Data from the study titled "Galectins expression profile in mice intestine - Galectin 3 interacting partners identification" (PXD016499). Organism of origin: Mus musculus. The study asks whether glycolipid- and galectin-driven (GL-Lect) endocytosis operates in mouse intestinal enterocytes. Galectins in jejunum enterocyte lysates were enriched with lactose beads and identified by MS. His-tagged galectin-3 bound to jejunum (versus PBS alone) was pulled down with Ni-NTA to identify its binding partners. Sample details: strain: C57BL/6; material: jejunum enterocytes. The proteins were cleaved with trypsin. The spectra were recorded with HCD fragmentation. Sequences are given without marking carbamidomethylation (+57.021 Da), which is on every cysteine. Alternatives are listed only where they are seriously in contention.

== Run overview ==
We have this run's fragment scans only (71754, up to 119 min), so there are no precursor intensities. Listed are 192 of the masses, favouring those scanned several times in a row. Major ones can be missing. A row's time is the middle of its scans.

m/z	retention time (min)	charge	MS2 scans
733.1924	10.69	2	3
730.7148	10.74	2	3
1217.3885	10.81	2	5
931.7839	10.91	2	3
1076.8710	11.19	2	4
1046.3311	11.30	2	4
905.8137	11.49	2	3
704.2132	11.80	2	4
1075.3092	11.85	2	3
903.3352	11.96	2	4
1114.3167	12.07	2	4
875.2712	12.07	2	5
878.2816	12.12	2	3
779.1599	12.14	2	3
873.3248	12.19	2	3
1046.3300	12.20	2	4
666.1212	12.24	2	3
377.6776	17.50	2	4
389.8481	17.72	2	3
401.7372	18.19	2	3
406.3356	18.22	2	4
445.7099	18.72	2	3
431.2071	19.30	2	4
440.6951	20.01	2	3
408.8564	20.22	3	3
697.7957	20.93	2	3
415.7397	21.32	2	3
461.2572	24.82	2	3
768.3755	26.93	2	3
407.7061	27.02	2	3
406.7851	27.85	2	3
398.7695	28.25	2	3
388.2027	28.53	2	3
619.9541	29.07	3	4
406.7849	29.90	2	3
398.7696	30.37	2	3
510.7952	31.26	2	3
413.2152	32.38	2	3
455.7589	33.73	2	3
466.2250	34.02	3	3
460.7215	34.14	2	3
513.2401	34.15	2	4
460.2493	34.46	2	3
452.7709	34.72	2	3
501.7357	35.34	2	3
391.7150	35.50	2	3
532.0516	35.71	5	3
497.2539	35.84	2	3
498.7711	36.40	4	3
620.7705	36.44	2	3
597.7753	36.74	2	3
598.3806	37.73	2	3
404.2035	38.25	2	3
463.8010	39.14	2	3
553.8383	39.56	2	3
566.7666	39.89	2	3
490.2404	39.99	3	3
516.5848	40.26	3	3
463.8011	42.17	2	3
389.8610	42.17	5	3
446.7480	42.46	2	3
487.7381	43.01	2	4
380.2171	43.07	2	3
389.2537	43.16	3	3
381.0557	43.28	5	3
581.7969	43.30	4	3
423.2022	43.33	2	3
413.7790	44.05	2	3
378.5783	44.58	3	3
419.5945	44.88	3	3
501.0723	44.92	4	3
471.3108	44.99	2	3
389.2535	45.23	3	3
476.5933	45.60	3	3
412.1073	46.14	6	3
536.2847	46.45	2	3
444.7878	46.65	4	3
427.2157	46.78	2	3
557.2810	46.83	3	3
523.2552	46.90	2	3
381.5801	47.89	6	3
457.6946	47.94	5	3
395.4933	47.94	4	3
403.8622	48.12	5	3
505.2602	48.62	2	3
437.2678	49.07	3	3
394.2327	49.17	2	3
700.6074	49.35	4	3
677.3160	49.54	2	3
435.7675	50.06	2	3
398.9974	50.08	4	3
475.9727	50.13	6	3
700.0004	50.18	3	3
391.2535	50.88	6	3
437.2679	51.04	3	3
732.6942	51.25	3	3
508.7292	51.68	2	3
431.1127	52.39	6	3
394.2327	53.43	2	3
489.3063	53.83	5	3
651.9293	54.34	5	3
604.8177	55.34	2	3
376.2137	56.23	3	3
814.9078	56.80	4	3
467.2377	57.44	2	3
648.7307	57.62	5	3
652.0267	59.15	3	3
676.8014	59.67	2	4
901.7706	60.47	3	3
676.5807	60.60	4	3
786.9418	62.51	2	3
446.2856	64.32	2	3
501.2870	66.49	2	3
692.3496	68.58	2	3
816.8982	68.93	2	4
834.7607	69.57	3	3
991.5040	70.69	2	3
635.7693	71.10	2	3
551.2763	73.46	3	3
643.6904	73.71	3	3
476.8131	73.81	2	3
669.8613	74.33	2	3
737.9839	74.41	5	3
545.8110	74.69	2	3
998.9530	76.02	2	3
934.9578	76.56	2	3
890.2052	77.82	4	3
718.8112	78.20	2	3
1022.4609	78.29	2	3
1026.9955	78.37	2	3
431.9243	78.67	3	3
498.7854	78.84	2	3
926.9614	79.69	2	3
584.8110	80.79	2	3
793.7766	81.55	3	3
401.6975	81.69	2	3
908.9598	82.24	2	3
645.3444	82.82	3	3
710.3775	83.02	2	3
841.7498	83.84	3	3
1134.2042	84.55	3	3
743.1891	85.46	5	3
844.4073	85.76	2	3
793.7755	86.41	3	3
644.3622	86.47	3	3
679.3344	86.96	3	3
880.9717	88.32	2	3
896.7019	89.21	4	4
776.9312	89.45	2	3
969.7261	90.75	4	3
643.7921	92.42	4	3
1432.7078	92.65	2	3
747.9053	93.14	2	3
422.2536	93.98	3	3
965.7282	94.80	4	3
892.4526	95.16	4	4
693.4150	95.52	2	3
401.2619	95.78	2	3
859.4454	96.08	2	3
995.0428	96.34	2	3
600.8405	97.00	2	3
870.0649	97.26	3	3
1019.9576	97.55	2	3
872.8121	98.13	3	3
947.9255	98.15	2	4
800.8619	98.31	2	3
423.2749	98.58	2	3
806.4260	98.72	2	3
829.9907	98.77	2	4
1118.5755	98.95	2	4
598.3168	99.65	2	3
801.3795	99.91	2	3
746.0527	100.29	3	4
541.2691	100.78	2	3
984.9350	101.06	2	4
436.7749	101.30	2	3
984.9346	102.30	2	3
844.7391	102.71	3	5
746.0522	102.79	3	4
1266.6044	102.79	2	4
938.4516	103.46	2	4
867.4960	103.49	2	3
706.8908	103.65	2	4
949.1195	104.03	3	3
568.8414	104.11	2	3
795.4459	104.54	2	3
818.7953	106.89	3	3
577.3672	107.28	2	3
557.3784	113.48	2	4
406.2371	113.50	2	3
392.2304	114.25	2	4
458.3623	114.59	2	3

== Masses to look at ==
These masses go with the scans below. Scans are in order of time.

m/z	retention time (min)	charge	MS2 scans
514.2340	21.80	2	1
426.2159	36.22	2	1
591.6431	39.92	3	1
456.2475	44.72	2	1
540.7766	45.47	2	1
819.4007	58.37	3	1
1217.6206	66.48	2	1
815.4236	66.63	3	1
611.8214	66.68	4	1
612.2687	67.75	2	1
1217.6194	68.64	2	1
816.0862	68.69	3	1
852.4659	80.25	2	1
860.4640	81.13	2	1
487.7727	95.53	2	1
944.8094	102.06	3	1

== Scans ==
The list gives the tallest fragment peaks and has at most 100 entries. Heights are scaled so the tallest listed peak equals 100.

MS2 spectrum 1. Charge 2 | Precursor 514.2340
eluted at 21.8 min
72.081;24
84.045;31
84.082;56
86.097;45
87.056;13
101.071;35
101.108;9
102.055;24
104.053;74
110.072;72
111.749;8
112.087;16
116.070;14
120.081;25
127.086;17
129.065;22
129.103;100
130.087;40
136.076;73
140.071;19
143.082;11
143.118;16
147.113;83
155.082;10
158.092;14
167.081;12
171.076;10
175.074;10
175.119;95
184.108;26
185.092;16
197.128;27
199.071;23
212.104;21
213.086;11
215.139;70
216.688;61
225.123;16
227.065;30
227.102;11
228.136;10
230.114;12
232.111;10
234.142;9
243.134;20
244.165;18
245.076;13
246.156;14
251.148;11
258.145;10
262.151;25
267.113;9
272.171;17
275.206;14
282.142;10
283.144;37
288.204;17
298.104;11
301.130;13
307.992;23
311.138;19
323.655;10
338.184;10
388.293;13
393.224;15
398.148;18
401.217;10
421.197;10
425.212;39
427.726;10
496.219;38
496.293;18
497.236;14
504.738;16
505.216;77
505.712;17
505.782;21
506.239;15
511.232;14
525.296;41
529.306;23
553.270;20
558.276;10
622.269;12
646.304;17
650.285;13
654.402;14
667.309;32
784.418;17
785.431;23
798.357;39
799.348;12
Peak labels: 175.119 = y1 +R | 262.151 = y2 +S | 425.212 = y3 +Y | 553.270 = y4 +Q | 667.309 = y5 +N | 798.357 = y6 +M | 230.114 = b2 +QT | 158.092 = y1-NH3 | 650.285 = y5-NH3 | 212.104 = b2-H2O | 213.086 = b2-NH3 | 101.071 = a1 | 505.712 = prec-NH3^2 | 84.045 = Q-NH3 immonium | 87.056 = N immonium | 104.053 = M immonium | 112.087 = R-NH3 immonium | 136.076 = Y immonium
Candidate: QTMNQYSR
ID confidence: confident, 99%

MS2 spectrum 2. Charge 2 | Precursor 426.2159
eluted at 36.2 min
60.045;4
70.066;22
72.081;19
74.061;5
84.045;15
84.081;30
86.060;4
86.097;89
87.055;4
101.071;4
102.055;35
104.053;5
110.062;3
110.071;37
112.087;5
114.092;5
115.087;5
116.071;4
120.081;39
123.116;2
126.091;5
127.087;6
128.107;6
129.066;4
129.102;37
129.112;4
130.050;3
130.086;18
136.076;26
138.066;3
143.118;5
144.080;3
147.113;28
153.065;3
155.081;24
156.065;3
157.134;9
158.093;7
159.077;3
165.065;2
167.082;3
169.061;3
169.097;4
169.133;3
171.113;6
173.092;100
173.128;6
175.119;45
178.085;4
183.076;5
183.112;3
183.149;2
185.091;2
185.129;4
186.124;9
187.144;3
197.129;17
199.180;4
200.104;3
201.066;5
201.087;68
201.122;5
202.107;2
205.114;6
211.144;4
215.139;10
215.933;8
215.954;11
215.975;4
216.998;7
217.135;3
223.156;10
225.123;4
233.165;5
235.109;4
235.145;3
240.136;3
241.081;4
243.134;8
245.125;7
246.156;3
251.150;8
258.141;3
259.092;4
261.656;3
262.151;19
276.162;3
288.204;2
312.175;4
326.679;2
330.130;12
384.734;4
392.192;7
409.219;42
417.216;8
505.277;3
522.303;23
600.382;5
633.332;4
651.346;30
Peak labels: 175.119 = y1 +R | 262.151 = y2 +S | 409.219 = y3 +F | 522.303 = y4 +I | 261.656 = y4^2 | 651.346 = y5 +E | 201.087 = b2 +AE | 330.130 = b3 +E | 158.093 = y1-NH3 | 245.125 = y2-NH3 | 392.192 = y3-NH3 | 505.277 = y4-NH3 | 633.332 = y5-H2O | 183.076 = b2-H2O | 173.092 = a2 | 215.139 = EI-CO internal | 225.123 = EI-H2O internal | 235.109 = FS internal | 241.081 = EE-H2O internal | 243.134 = EI internal | 259.092 = EE internal | 60.045 = S immonium | 84.045 = E-H2O immonium | 86.097 = L/I immonium | 102.055 = E immonium | 112.087 = R-NH3 immonium | 120.081 = F immonium | 129.112 = R immonium
Candidate: AEEIFSR
ID confidence: tentative, 45%
Close rivals: AEELFSR [tentative, 45%]
These differ only by I and L, which have the same mass.

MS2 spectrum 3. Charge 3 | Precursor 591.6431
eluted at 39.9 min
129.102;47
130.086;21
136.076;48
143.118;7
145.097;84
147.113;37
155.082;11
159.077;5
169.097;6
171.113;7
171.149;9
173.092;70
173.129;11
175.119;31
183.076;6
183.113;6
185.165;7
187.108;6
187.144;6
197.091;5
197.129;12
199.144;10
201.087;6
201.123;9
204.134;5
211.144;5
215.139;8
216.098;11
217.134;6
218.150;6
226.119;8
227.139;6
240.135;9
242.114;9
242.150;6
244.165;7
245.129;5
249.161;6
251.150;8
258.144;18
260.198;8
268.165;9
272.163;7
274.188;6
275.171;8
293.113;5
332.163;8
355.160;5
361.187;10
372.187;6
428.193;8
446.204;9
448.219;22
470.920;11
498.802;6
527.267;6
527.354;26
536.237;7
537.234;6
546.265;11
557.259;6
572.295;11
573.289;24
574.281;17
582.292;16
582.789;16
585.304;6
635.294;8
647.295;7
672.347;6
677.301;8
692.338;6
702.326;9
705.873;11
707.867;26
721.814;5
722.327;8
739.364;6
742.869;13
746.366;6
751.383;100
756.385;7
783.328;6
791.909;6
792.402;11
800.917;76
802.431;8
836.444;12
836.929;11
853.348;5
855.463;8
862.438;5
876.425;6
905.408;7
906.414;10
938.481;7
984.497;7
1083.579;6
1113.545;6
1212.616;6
Peak labels: 147.113 = y1 +K | 275.171 = y2 +Q | 647.295 = y5 +EEN | 746.366 = y6 +V | 672.347 = y11^2 | 707.867 = y12^2 +A | 751.383 = y13^2 +S | 800.917 = y14^2 +V | 836.444 = y15^2 +A | 173.092 = b2 +TA | 272.163 = b3 +V | 129.102 = y1-H2O | 130.086 = y1-NH3 | 258.144 = y2-NH3 | 372.187 = y3-NH3 | 742.869 = y13-NH3^2 | 791.909 = y14-H2O^2 | 792.402 = y14-NH3^2 | 155.082 = b2-H2O | 145.097 = a2 | 244.165 = a3 | 143.118 = AV-CO internal | 159.077 = SA internal | 169.097 = VS-H2O internal | 171.113 = AV internal | 183.076 = AE-H2O internal | 187.108 = VS internal | 201.087 = AE internal | 242.150 = QL internal
Candidate: TAVSAQLRAEVEENQK
ID confidence: confident, 99%

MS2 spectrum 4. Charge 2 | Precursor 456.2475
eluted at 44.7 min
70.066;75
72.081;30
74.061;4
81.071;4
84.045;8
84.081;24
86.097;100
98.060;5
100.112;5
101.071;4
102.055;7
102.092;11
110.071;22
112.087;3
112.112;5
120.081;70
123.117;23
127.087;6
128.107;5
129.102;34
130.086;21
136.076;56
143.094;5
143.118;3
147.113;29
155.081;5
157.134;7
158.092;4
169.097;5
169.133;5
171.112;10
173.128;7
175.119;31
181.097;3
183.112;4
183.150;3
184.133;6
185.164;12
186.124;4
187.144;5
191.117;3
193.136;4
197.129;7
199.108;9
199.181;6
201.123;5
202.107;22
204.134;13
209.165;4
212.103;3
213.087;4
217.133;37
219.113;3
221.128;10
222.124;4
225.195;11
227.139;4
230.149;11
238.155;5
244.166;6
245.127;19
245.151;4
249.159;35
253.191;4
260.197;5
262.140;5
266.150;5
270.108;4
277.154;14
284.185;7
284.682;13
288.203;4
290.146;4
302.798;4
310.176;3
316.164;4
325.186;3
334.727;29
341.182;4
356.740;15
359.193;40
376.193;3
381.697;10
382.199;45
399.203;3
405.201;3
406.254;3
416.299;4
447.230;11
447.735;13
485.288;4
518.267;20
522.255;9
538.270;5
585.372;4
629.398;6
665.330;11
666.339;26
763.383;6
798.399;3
Peak labels: 147.113 = y1 +K | 262.140 = y2 +D | 359.193 = y3 +P | 522.255 = y4 +Y | 798.399 = y6 +YI | 277.154 = b2 +IY | 129.102 = y1-H2O | 130.086 = y1-NH3 | 341.182 = y3-H2O | 249.159 = a2 | 447.735 = prec-NH3^2 | 70.066 = P immonium | 84.081 = K-NH3 immonium | 86.097 = L/I immonium | 136.076 = Y immonium
Candidate: IYIYPDK
ID confidence: confident, 99%

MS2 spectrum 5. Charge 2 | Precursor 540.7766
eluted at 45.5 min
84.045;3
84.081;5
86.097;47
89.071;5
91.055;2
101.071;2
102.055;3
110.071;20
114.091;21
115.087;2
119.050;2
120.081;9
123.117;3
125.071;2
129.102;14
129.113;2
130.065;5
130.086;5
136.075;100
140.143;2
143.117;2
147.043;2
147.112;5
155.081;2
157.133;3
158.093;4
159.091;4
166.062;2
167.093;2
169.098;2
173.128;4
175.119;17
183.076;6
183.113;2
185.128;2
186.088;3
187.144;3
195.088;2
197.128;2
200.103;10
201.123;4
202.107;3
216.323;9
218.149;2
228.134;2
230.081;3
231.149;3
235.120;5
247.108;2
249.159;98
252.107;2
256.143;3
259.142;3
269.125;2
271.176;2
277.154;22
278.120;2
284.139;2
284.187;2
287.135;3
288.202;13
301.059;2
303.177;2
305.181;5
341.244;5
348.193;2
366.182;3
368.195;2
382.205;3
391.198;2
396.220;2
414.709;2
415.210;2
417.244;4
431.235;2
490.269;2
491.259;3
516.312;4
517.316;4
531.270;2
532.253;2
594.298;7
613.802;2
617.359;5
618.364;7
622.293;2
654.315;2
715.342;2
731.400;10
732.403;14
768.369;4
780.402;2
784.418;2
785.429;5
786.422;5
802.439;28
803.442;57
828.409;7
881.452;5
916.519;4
Peak labels: 147.112 = y1 +K | 218.149 = y2 +A | 305.181 = y3 +S | 491.259 = y4 +W | 654.315 = y5 +Y | 768.369 = y6 +N | 881.452 = y7 +L | 200.103 = b2 +AQ | 129.102 = y1-H2O | 130.086 = y1-NH3 | 201.123 = y2-NH3 | 183.076 = b2-NH3 | 391.198 = LNY internal | 84.045 = Q-NH3 immonium | 84.081 = K-NH3 immonium | 86.097 = L/I immonium | 101.071 = Q immonium | 136.075 = Y immonium | 159.091 = W immonium
Candidate: AQLNYWSAK
ID confidence: confident, 99%

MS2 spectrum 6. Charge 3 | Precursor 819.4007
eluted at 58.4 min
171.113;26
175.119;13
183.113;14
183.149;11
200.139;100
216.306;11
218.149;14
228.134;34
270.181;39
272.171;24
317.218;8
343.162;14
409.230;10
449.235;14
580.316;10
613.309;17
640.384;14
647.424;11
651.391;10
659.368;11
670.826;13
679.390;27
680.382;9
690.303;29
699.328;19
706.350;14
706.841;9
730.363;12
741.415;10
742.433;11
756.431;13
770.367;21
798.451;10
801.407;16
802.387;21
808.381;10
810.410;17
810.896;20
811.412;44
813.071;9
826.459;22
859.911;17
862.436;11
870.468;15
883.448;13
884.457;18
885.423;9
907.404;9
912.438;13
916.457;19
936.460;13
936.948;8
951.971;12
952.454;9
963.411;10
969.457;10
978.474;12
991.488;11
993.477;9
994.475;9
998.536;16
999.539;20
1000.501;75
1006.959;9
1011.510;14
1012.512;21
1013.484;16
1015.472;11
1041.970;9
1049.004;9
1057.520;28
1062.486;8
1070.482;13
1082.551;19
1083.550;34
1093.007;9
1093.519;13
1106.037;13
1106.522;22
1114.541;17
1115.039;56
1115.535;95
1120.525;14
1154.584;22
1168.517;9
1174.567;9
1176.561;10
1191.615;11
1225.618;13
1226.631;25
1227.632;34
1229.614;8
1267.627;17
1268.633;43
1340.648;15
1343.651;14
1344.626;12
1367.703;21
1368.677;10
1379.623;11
Peak labels: 218.149 = y2 +AK | 317.218 = y3 +V | 859.911 = y15^2 | 916.457 = y16^2 +I | 951.971 = y17^2 +A | 1000.501 = y18^2 +P | 1057.520 = y19^2 +N | 1115.039 = y20^2 +D | 228.134 = b2 +NI | 343.162 = b3 +D | 907.404 = b16^2 | 1070.482 = b19^2 +QVV | 991.488 = y18-H2O^2 | 1049.004 = y19-NH3^2 | 1106.037 = y20-H2O^2 | 1106.522 = y20-NH3^2 | 200.139 = a2 | 270.181 = VVA internal | 1115.535 = y20^2 iso1
Candidate: NIDNPAIADIYTEHAHQVVVAK + a calcium ion in place of two protons (+37.947 Da) (site open)
ID confidence: tentative, 40%

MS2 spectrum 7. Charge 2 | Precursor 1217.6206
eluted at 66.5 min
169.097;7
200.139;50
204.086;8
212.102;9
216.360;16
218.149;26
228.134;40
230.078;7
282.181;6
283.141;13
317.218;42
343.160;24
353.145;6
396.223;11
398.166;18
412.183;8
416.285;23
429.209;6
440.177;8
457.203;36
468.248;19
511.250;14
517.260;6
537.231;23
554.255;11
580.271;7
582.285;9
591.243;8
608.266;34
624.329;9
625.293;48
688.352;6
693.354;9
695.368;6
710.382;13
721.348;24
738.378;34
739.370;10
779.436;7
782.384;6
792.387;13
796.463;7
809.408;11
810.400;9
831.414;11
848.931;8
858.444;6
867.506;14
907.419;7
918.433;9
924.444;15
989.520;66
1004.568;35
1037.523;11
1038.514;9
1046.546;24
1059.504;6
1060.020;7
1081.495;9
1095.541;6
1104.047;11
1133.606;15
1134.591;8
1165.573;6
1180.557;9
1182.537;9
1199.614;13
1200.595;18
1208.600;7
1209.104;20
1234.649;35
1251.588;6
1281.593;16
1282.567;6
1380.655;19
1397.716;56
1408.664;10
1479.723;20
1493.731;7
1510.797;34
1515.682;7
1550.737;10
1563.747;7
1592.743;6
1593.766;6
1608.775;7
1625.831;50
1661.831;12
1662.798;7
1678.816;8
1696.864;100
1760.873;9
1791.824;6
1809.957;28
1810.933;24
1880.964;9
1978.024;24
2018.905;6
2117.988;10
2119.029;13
Peak labels: 218.149 = y2 +AK | 317.218 = y3 +V | 416.285 = y4 +V | 796.463 = y7 +H[Oxidation]QV | 867.506 = y8 +A | 1004.568 = y9 +H | 1133.606 = y10 +E | 1234.649 = y11 +T | 1397.716 = y12 +Y | 1510.797 = y13 +I | 1625.831 = y14 +D | 1696.864 = y15 +A | 848.931 = y15^2 | 1809.957 = y16 +I | 1880.964 = y17 +A | 1978.024 = y18 +P | 989.520 = y18^2 | 1046.546 = y19^2 +N | 1104.047 = y20^2 +D | 228.134 = b2 +NI | 343.160 = b3 +D | 457.203 = b4 +N | 554.255 = b5 +P | 625.293 = b6 +A | 738.378 = b7 +I | 809.408 = b8 +A | 924.444 = b9 +D | 1037.523 = b10 +I | 1200.595 = b11 +Y | 1791.824 = b16 | 2117.988 = b19 +QVV | 1059.504 = b19^2 | 779.436 = y7-NH3 | 1608.775 = y14-NH3 | 1095.541 = y20-NH3^2 | 440.177 = b4-NH3 | 537.231 = b5-NH3 | 608.266 = b6-NH3 | 721.348 = b7-NH3 | 792.387 = b8-NH3 | 907.419 = b9-NH3 | 200.139 = a2 | 429.209 = a4 | 710.382 = a7 | 1208.600 = prec-H2O^2 | 1209.104 = prec-NH3^2 | 169.097 = PA internal | 212.102 = NP internal | 230.078 = DN internal | 282.181 = PAI internal | 283.141 = NPA internal | 396.223 = NPAI internal | 398.166 = DNPA internal
Candidate: NIDNPAIADIYTEHAH[Oxidation]QVVVAK
ID confidence: fairly confident, 90%

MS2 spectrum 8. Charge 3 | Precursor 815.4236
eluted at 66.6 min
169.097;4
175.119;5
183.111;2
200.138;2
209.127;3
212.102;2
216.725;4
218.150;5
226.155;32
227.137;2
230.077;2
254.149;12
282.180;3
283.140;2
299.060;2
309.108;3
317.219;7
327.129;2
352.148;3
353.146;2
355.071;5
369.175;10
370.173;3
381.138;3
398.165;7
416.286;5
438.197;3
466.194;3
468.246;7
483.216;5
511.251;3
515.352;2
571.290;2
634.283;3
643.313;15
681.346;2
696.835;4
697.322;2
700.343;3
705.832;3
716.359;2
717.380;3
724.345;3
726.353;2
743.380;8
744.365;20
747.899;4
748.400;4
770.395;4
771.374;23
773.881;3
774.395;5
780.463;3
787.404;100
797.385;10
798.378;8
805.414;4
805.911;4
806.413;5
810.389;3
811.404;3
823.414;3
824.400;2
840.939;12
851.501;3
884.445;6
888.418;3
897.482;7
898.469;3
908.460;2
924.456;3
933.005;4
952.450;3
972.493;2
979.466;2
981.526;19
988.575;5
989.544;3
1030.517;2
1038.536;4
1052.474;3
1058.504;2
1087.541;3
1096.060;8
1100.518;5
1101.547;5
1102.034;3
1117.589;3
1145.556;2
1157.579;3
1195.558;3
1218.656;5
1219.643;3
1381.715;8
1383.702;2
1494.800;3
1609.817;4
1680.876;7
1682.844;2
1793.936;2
Against scan 7, this peptide measures about 10.02 Da heavier. Recurring here: that scan's y2, y3 and y4.
Peak labels: 218.150 = y2 +AK | 317.219 = y3 +V | 416.286 = y4 +V | 515.352 = y5 +V | 780.463 = y7 +HQ | 851.501 = y8 +A | 988.575 = y9 +H | 1218.656 = y11 +TE | 1381.715 = y12 +Y | 1494.800 = y13 +I | 747.899 = y13^2 | 1609.817 = y14 +D | 805.414 = y14^2 | 1680.876 = y15 +A | 840.939 = y15^2 | 1793.936 = y16 +I | 897.482 = y16^2 | 933.005 = y17^2 +A | 981.526 = y18^2 +P | 1038.536 = y19^2 +N | 1096.060 = y20^2 +D | 254.149 = b2 +[Delta:H(2)C(2)]-NI | 369.175 = b3 +D | 483.216 = b4 +N | 797.385 = b14^2 | 200.138 = y2-H2O | 1087.541 = y20-NH3^2 | 352.148 = b3-NH3 | 466.194 = b4-NH3 | 634.283 = b6-NH3 | 824.400 = b15-NH3^2 | 226.155 = a2 | 282.180 = PAI internal | 283.140 = NPA internal | 327.129 = DNP internal | 398.165 = DNPA internal | 468.246 = PAIAD internal | 748.400 = y13^2 iso1 | 805.911 = y14^2 iso1 | 806.413 = y14^2 iso2
Candidate: [Delta:H(2)C(2)]-NIDNPAIADIYTEHAHQVVVAK
ID confidence: leaning, 80%

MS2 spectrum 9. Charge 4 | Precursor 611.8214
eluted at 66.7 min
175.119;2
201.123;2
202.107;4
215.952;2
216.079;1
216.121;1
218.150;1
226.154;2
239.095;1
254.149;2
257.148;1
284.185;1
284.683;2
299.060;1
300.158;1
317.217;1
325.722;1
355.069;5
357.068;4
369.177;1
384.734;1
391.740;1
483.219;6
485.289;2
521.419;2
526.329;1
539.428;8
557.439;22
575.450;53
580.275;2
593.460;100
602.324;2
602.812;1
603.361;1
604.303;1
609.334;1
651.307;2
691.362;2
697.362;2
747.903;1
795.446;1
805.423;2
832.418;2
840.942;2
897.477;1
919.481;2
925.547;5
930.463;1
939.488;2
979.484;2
Peak labels: 218.150 = y2 +AK | 317.217 = y3 +V | 691.362 = y12^2 | 747.903 = y13^2 +I | 805.423 = y14^2 +D | 840.942 = y15^2 +A | 897.477 = y16^2 +I | 254.149 = b2 +[Delta:H(2)C(2)]-NI | 369.177 = b3 +D | 483.219 = b4 +N | 580.275 = b5 +P | 651.307 = b6 +A | 201.123 = y2-NH3 | 832.418 = y15-NH3^2 | 226.154 = a2
Candidate: [Delta:H(2)C(2)]-NIDNPAIADIYTEHAHQVVVAK
ID confidence: tentative, 40%

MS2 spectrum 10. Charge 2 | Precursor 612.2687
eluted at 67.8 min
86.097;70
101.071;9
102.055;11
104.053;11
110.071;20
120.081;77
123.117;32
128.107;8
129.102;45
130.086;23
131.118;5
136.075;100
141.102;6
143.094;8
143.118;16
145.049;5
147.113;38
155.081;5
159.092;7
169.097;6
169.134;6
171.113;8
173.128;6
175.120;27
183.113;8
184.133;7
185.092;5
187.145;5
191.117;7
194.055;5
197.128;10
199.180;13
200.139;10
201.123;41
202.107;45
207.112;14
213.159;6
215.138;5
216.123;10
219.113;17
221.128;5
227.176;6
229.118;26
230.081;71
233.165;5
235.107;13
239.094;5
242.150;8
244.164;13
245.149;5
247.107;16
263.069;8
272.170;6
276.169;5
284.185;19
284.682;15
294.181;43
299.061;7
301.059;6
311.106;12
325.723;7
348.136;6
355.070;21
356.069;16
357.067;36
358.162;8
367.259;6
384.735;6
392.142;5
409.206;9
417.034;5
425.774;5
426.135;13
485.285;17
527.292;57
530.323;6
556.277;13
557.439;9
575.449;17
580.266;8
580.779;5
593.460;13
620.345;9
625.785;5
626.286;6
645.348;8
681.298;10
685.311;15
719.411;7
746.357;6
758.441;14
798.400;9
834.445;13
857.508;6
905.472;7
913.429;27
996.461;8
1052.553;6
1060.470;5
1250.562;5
Peak labels: 147.113 = y1 +K | 294.181 = y2 +F | 409.206 = y3 +D | 556.277 = y4 +F | 685.311 = y5 +E | 798.400 = y6 +I | 913.429 = y7 +D | 1060.470 = y8 +M[Oxidation] | 311.106 = b2 +YM[Oxidation] | 426.135 = b3 +D | 129.102 = y1-H2O | 130.086 = y1-NH3 | 276.169 = y2-H2O | 996.461 = y8-CH4SO | 247.107 = b2-CH4SO | 580.266 = prec-CH4SO^2 | 358.162 = DIE internal | 392.142 = EFD internal | 86.097 = L/I immonium | 102.055 = E immonium | 104.053 = M immonium | 120.081 = F immonium | 136.075 = Y immonium
Candidate: YM[Oxidation]DIEFDFK
ID confidence: confident, 99%

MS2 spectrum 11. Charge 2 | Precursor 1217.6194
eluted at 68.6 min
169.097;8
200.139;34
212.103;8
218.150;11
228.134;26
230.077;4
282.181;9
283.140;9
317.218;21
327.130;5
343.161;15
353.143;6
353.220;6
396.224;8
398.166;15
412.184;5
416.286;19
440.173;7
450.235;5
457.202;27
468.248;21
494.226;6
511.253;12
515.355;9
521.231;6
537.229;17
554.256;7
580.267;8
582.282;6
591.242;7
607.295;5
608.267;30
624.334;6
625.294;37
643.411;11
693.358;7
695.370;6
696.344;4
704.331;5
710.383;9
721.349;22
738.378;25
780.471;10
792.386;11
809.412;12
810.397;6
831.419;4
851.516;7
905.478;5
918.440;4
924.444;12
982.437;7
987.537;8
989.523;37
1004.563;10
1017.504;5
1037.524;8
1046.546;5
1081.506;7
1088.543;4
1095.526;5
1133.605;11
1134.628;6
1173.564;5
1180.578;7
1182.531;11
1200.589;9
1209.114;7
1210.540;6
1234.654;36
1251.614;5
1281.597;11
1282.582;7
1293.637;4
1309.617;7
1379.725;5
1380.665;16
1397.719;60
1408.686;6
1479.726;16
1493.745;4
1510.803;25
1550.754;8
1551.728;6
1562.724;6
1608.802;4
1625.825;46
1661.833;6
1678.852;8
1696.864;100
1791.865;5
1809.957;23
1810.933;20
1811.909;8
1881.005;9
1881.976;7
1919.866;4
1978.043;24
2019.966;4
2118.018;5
Same precursor as scan 7, but 2 min later. A modification may sit on another residue here, which would move the fragments between the two sites. Shared peaks include scan 7's y12, y13, y14, y15, y16, y18, y18^2 and y19^2.
Peak labels: 218.150 = y2 +AK | 317.218 = y3 +V | 416.286 = y4 +V | 515.355 = y5 +V | 643.411 = y6 +Q | 780.471 = y7 +H | 851.516 = y8 +A | 1004.563 = y9 +H[Oxidation] | 1133.605 = y10 +E | 1234.654 = y11 +T | 1397.719 = y12 +Y | 1510.803 = y13 +I | 1625.825 = y14 +D | 1696.864 = y15 +A | 1809.957 = y16 +I | 905.478 = y16^2 | 1978.043 = y18 +PA | 989.523 = y18^2 | 1046.546 = y19^2 +N | 228.134 = b2 +NI | 343.161 = b3 +D | 457.202 = b4 +N | 554.256 = b5 +P | 625.294 = b6 +A | 738.378 = b7 +I | 809.412 = b8 +A | 924.444 = b9 +D | 1037.524 = b10 +I | 1200.589 = b11 +Y | 2118.018 = b19 | 987.537 = y9-NH3 | 1608.802 = y14-NH3 | 1678.852 = y15-H2O | 440.173 = b4-NH3 | 537.229 = b5-NH3 | 608.267 = b6-NH3 | 721.349 = b7-NH3 | 200.139 = a2 | 710.383 = a7 | 1209.114 = prec-NH3^2 | 169.097 = PA internal | 212.103 = NP internal | 230.077 = DN internal | 282.181 = PAI internal | 283.140 = NPA internal | 327.130 = DNP internal | 353.220 = PAIA internal | 396.224 = NPAI internal | 398.166 = DNPA internal | 468.248 = PAIAD internal
Candidate: NIDNPAIADIYTEH[Oxidation]AHQVVVAK
ID confidence: fairly confident, 90%

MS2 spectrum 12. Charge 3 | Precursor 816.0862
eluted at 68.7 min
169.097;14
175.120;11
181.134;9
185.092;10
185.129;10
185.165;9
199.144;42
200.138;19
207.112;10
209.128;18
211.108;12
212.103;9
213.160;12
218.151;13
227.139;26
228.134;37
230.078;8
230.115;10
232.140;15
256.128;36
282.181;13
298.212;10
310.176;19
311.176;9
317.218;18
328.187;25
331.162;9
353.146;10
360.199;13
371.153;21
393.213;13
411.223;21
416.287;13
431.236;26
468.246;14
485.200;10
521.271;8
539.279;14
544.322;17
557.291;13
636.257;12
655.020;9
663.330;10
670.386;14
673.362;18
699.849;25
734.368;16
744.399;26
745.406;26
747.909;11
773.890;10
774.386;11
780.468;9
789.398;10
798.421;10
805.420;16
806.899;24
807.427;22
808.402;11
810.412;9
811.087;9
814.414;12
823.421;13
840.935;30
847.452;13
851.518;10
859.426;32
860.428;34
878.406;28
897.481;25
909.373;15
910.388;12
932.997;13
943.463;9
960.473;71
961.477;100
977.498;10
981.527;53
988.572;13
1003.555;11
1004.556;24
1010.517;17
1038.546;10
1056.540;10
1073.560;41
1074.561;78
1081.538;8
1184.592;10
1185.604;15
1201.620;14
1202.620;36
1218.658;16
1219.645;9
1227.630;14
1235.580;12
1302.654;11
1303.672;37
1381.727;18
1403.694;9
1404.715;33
Relative to scan 7, this peptide measures about 12.01 Da heavier. Shared peaks include that scan's y2, y3 and y4.
Peak labels: 218.151 = y2 +AK | 317.218 = y3 +V | 416.287 = y4 +V | 780.468 = y7 +HQV | 851.518 = y8 +A | 988.572 = y9 +H | 1218.658 = y11 +TE | 1381.727 = y12 +Y | 747.909 = y13^2 +I | 805.420 = y14^2 +D | 840.935 = y15^2 +A | 897.481 = y16^2 +I | 932.997 = y17^2 +A | 981.527 = y18^2 +P | 1038.546 = y19^2 +N | 256.128 = b2 +[Formyl]-NI | 371.153 = b3 +D | 485.200 = b4 +N | 200.138 = y2-H2O | 1201.620 = y11-NH3 | 353.146 = b3-H2O | 636.257 = b6-NH3 | 228.134 = a2 | 810.412 = prec-NH3^3 | 282.181 = PAI internal | 298.212 = VVV internal | 468.246 = PAIAD internal
Candidate: [Formyl]-NIDNPAIADIYTEHAHQVVVAK
ID confidence: tentative, 55%

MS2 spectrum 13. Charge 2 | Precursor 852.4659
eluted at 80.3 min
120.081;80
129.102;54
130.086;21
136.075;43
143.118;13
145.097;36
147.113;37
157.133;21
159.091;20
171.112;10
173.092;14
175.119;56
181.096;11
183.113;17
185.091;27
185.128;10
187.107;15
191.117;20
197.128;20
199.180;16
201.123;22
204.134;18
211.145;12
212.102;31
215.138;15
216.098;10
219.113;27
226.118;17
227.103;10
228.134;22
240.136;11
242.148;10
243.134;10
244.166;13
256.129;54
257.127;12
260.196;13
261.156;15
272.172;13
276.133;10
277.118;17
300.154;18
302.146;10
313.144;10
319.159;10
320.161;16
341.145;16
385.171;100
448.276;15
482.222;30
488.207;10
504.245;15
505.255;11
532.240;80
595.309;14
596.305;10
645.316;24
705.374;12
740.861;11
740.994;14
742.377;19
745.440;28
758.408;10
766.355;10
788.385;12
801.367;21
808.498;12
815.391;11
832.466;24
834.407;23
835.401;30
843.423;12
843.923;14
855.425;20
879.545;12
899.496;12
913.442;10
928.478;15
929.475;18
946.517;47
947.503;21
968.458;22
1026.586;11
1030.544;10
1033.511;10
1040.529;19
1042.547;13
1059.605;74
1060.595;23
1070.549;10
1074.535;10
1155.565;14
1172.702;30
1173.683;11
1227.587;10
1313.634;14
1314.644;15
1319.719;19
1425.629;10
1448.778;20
Peak labels: 147.113 = y1 +K | 260.196 = y2 +I | 448.276 = y4 +TS | 745.440 = y7 +PTV | 832.466 = y8 +S | 946.517 = y9 +N | 1059.605 = y10 +L | 1172.702 = y11 +I | 1448.778 = y13 +EF | 256.129 = b2 +[Delta:H(2)C(2)]-TQ | 385.171 = b3 +E | 532.240 = b4 +F | 645.316 = b5 +I | 758.408 = b6 +L | 129.102 = y1-H2O | 130.086 = y1-NH3 | 855.425 = b7-NH3 | 228.134 = a2 | 504.245 = a4 | 120.081 = F immonium
Candidate: [Delta:H(2)C(2)]-TQEFILNSPTVTSIK
ID confidence: fairly confident, 90%

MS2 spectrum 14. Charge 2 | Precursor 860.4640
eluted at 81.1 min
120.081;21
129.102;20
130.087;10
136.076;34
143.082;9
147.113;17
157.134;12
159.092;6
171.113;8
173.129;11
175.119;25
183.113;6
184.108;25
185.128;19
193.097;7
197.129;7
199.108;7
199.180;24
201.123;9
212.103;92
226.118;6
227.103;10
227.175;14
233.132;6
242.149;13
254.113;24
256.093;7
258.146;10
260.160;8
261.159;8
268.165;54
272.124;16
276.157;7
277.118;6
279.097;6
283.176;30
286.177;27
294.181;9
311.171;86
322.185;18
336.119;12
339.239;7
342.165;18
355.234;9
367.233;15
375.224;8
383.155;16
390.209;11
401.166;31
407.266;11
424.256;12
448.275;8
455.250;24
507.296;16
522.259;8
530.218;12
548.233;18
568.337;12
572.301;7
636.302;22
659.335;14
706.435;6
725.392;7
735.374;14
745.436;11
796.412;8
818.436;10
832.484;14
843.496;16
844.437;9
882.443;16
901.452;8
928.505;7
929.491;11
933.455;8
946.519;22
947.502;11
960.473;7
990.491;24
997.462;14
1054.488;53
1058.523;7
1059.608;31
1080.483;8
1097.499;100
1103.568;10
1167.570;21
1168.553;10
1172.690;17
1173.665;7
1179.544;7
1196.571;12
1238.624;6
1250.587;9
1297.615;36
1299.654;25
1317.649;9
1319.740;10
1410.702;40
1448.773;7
Against scan 13, this peptide measures about 16.00 Da heavier. The peaks in common include that scan's y1, y4, y7, y8, y9, y10, y11 and y13. Moved by the same mass: scan 13's b2 to 272.124, b3 to 401.166, b4 to 548.233.
Peak labels: 147.113 = y1 +K | 448.275 = y4 +TSI | 745.436 = y7 +PTV | 832.484 = y8 +S | 946.519 = y9 +N | 1059.608 = y10 +L | 1172.690 = y11 +I | 1319.740 = y12 +F | 1448.773 = y13 +E | 272.124 = b2 +[Acetyl]-TQ | 401.166 = b3 +E | 548.233 = b4 +F | 129.102 = y1-H2O | 130.087 = y1-NH3 | 928.505 = y9-H2O | 929.491 = y9-NH3 | 254.113 = b2-H2O | 383.155 = b3-H2O | 530.218 = b4-H2O | 120.081 = F immonium
Candidate: [Acetyl]-TQEFILNSPTVTSIK
ID confidence: fairly confident, 85%

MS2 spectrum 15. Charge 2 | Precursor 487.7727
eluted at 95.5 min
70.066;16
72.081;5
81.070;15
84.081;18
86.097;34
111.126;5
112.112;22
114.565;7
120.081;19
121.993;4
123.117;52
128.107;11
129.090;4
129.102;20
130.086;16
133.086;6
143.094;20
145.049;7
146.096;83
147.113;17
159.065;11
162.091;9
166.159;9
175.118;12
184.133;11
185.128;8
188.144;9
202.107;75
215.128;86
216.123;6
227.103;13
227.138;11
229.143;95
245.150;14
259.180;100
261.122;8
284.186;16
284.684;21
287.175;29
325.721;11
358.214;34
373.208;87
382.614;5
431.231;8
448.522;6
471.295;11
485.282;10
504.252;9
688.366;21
Peak labels: 147.113 = y1 +K | 373.208 = y3 +PE | 504.252 = y4 +M | 688.366 = y6 +AL | 287.175 = b2 +[Delta:H(2)C(2)]-IF | 358.214 = b3 +A | 471.295 = b4 +L | 129.102 = y1-H2O | 130.086 = y1-NH3 | 112.112 = a1 | 259.180 = a2 | 70.066 = P immonium | 84.081 = K-NH3 immonium | 86.097 = L/I immonium | 120.081 = F immonium
Candidate: [Delta:H(2)C(2)]-IFALMPEK
ID confidence: fairly confident, 85%

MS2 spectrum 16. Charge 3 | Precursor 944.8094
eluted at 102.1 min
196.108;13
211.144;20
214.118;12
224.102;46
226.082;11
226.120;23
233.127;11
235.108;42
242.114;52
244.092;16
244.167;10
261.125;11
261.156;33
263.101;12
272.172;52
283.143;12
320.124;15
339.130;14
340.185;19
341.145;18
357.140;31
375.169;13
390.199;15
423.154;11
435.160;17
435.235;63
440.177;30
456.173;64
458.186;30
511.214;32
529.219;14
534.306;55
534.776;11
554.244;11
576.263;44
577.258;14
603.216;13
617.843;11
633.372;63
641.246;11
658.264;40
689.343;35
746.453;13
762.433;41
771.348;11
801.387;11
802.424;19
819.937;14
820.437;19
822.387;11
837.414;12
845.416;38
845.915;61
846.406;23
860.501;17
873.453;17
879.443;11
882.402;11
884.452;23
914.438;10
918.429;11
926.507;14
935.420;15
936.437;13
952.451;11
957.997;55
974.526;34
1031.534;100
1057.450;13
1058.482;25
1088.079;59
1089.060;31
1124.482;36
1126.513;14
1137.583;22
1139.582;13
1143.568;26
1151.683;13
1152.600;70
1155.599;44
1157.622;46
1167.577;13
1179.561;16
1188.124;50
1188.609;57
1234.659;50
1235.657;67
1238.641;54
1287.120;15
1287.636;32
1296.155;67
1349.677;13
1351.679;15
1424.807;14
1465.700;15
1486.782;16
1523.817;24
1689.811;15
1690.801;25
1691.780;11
Peak labels: nothing assigned
Candidate: no peptide assigned

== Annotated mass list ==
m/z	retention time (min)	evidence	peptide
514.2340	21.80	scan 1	QTMNQYSR
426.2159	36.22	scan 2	AEEIFSR (I or L uncertain)
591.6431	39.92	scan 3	TAVSAQLRAEVEENQK
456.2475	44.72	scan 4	IYIYPDK
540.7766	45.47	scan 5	AQLNYWSAK
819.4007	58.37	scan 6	NIDNPAIADIYTEHAHQVVVAK and a calcium ion in place of two protons (+37.947 Da), position not fixed by the fragments (only a guess)
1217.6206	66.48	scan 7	NIDNPAIADIYTEHAH[Oxidation]QVVVAK
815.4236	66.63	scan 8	[Delta:H(2)C(2)]-NIDNPAIADIYTEHAHQVVVAK (uncertain)
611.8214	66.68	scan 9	[Delta:H(2)C(2)]-NIDNPAIADIYTEHAHQVVVAK (only a guess)
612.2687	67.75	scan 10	YM[Oxidation]DIEFDFK
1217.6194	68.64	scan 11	NIDNPAIADIYTEH[Oxidation]AHQVVVAK
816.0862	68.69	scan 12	[Formyl]-NIDNPAIADIYTEHAHQVVVAK (uncertain)
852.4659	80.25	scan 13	[Delta:H(2)C(2)]-TQEFILNSPTVTSIK
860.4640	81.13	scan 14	[Acetyl]-TQEFILNSPTVTSIK
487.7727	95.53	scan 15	[Delta:H(2)C(2)]-IFALMPEK
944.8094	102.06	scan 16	unassigned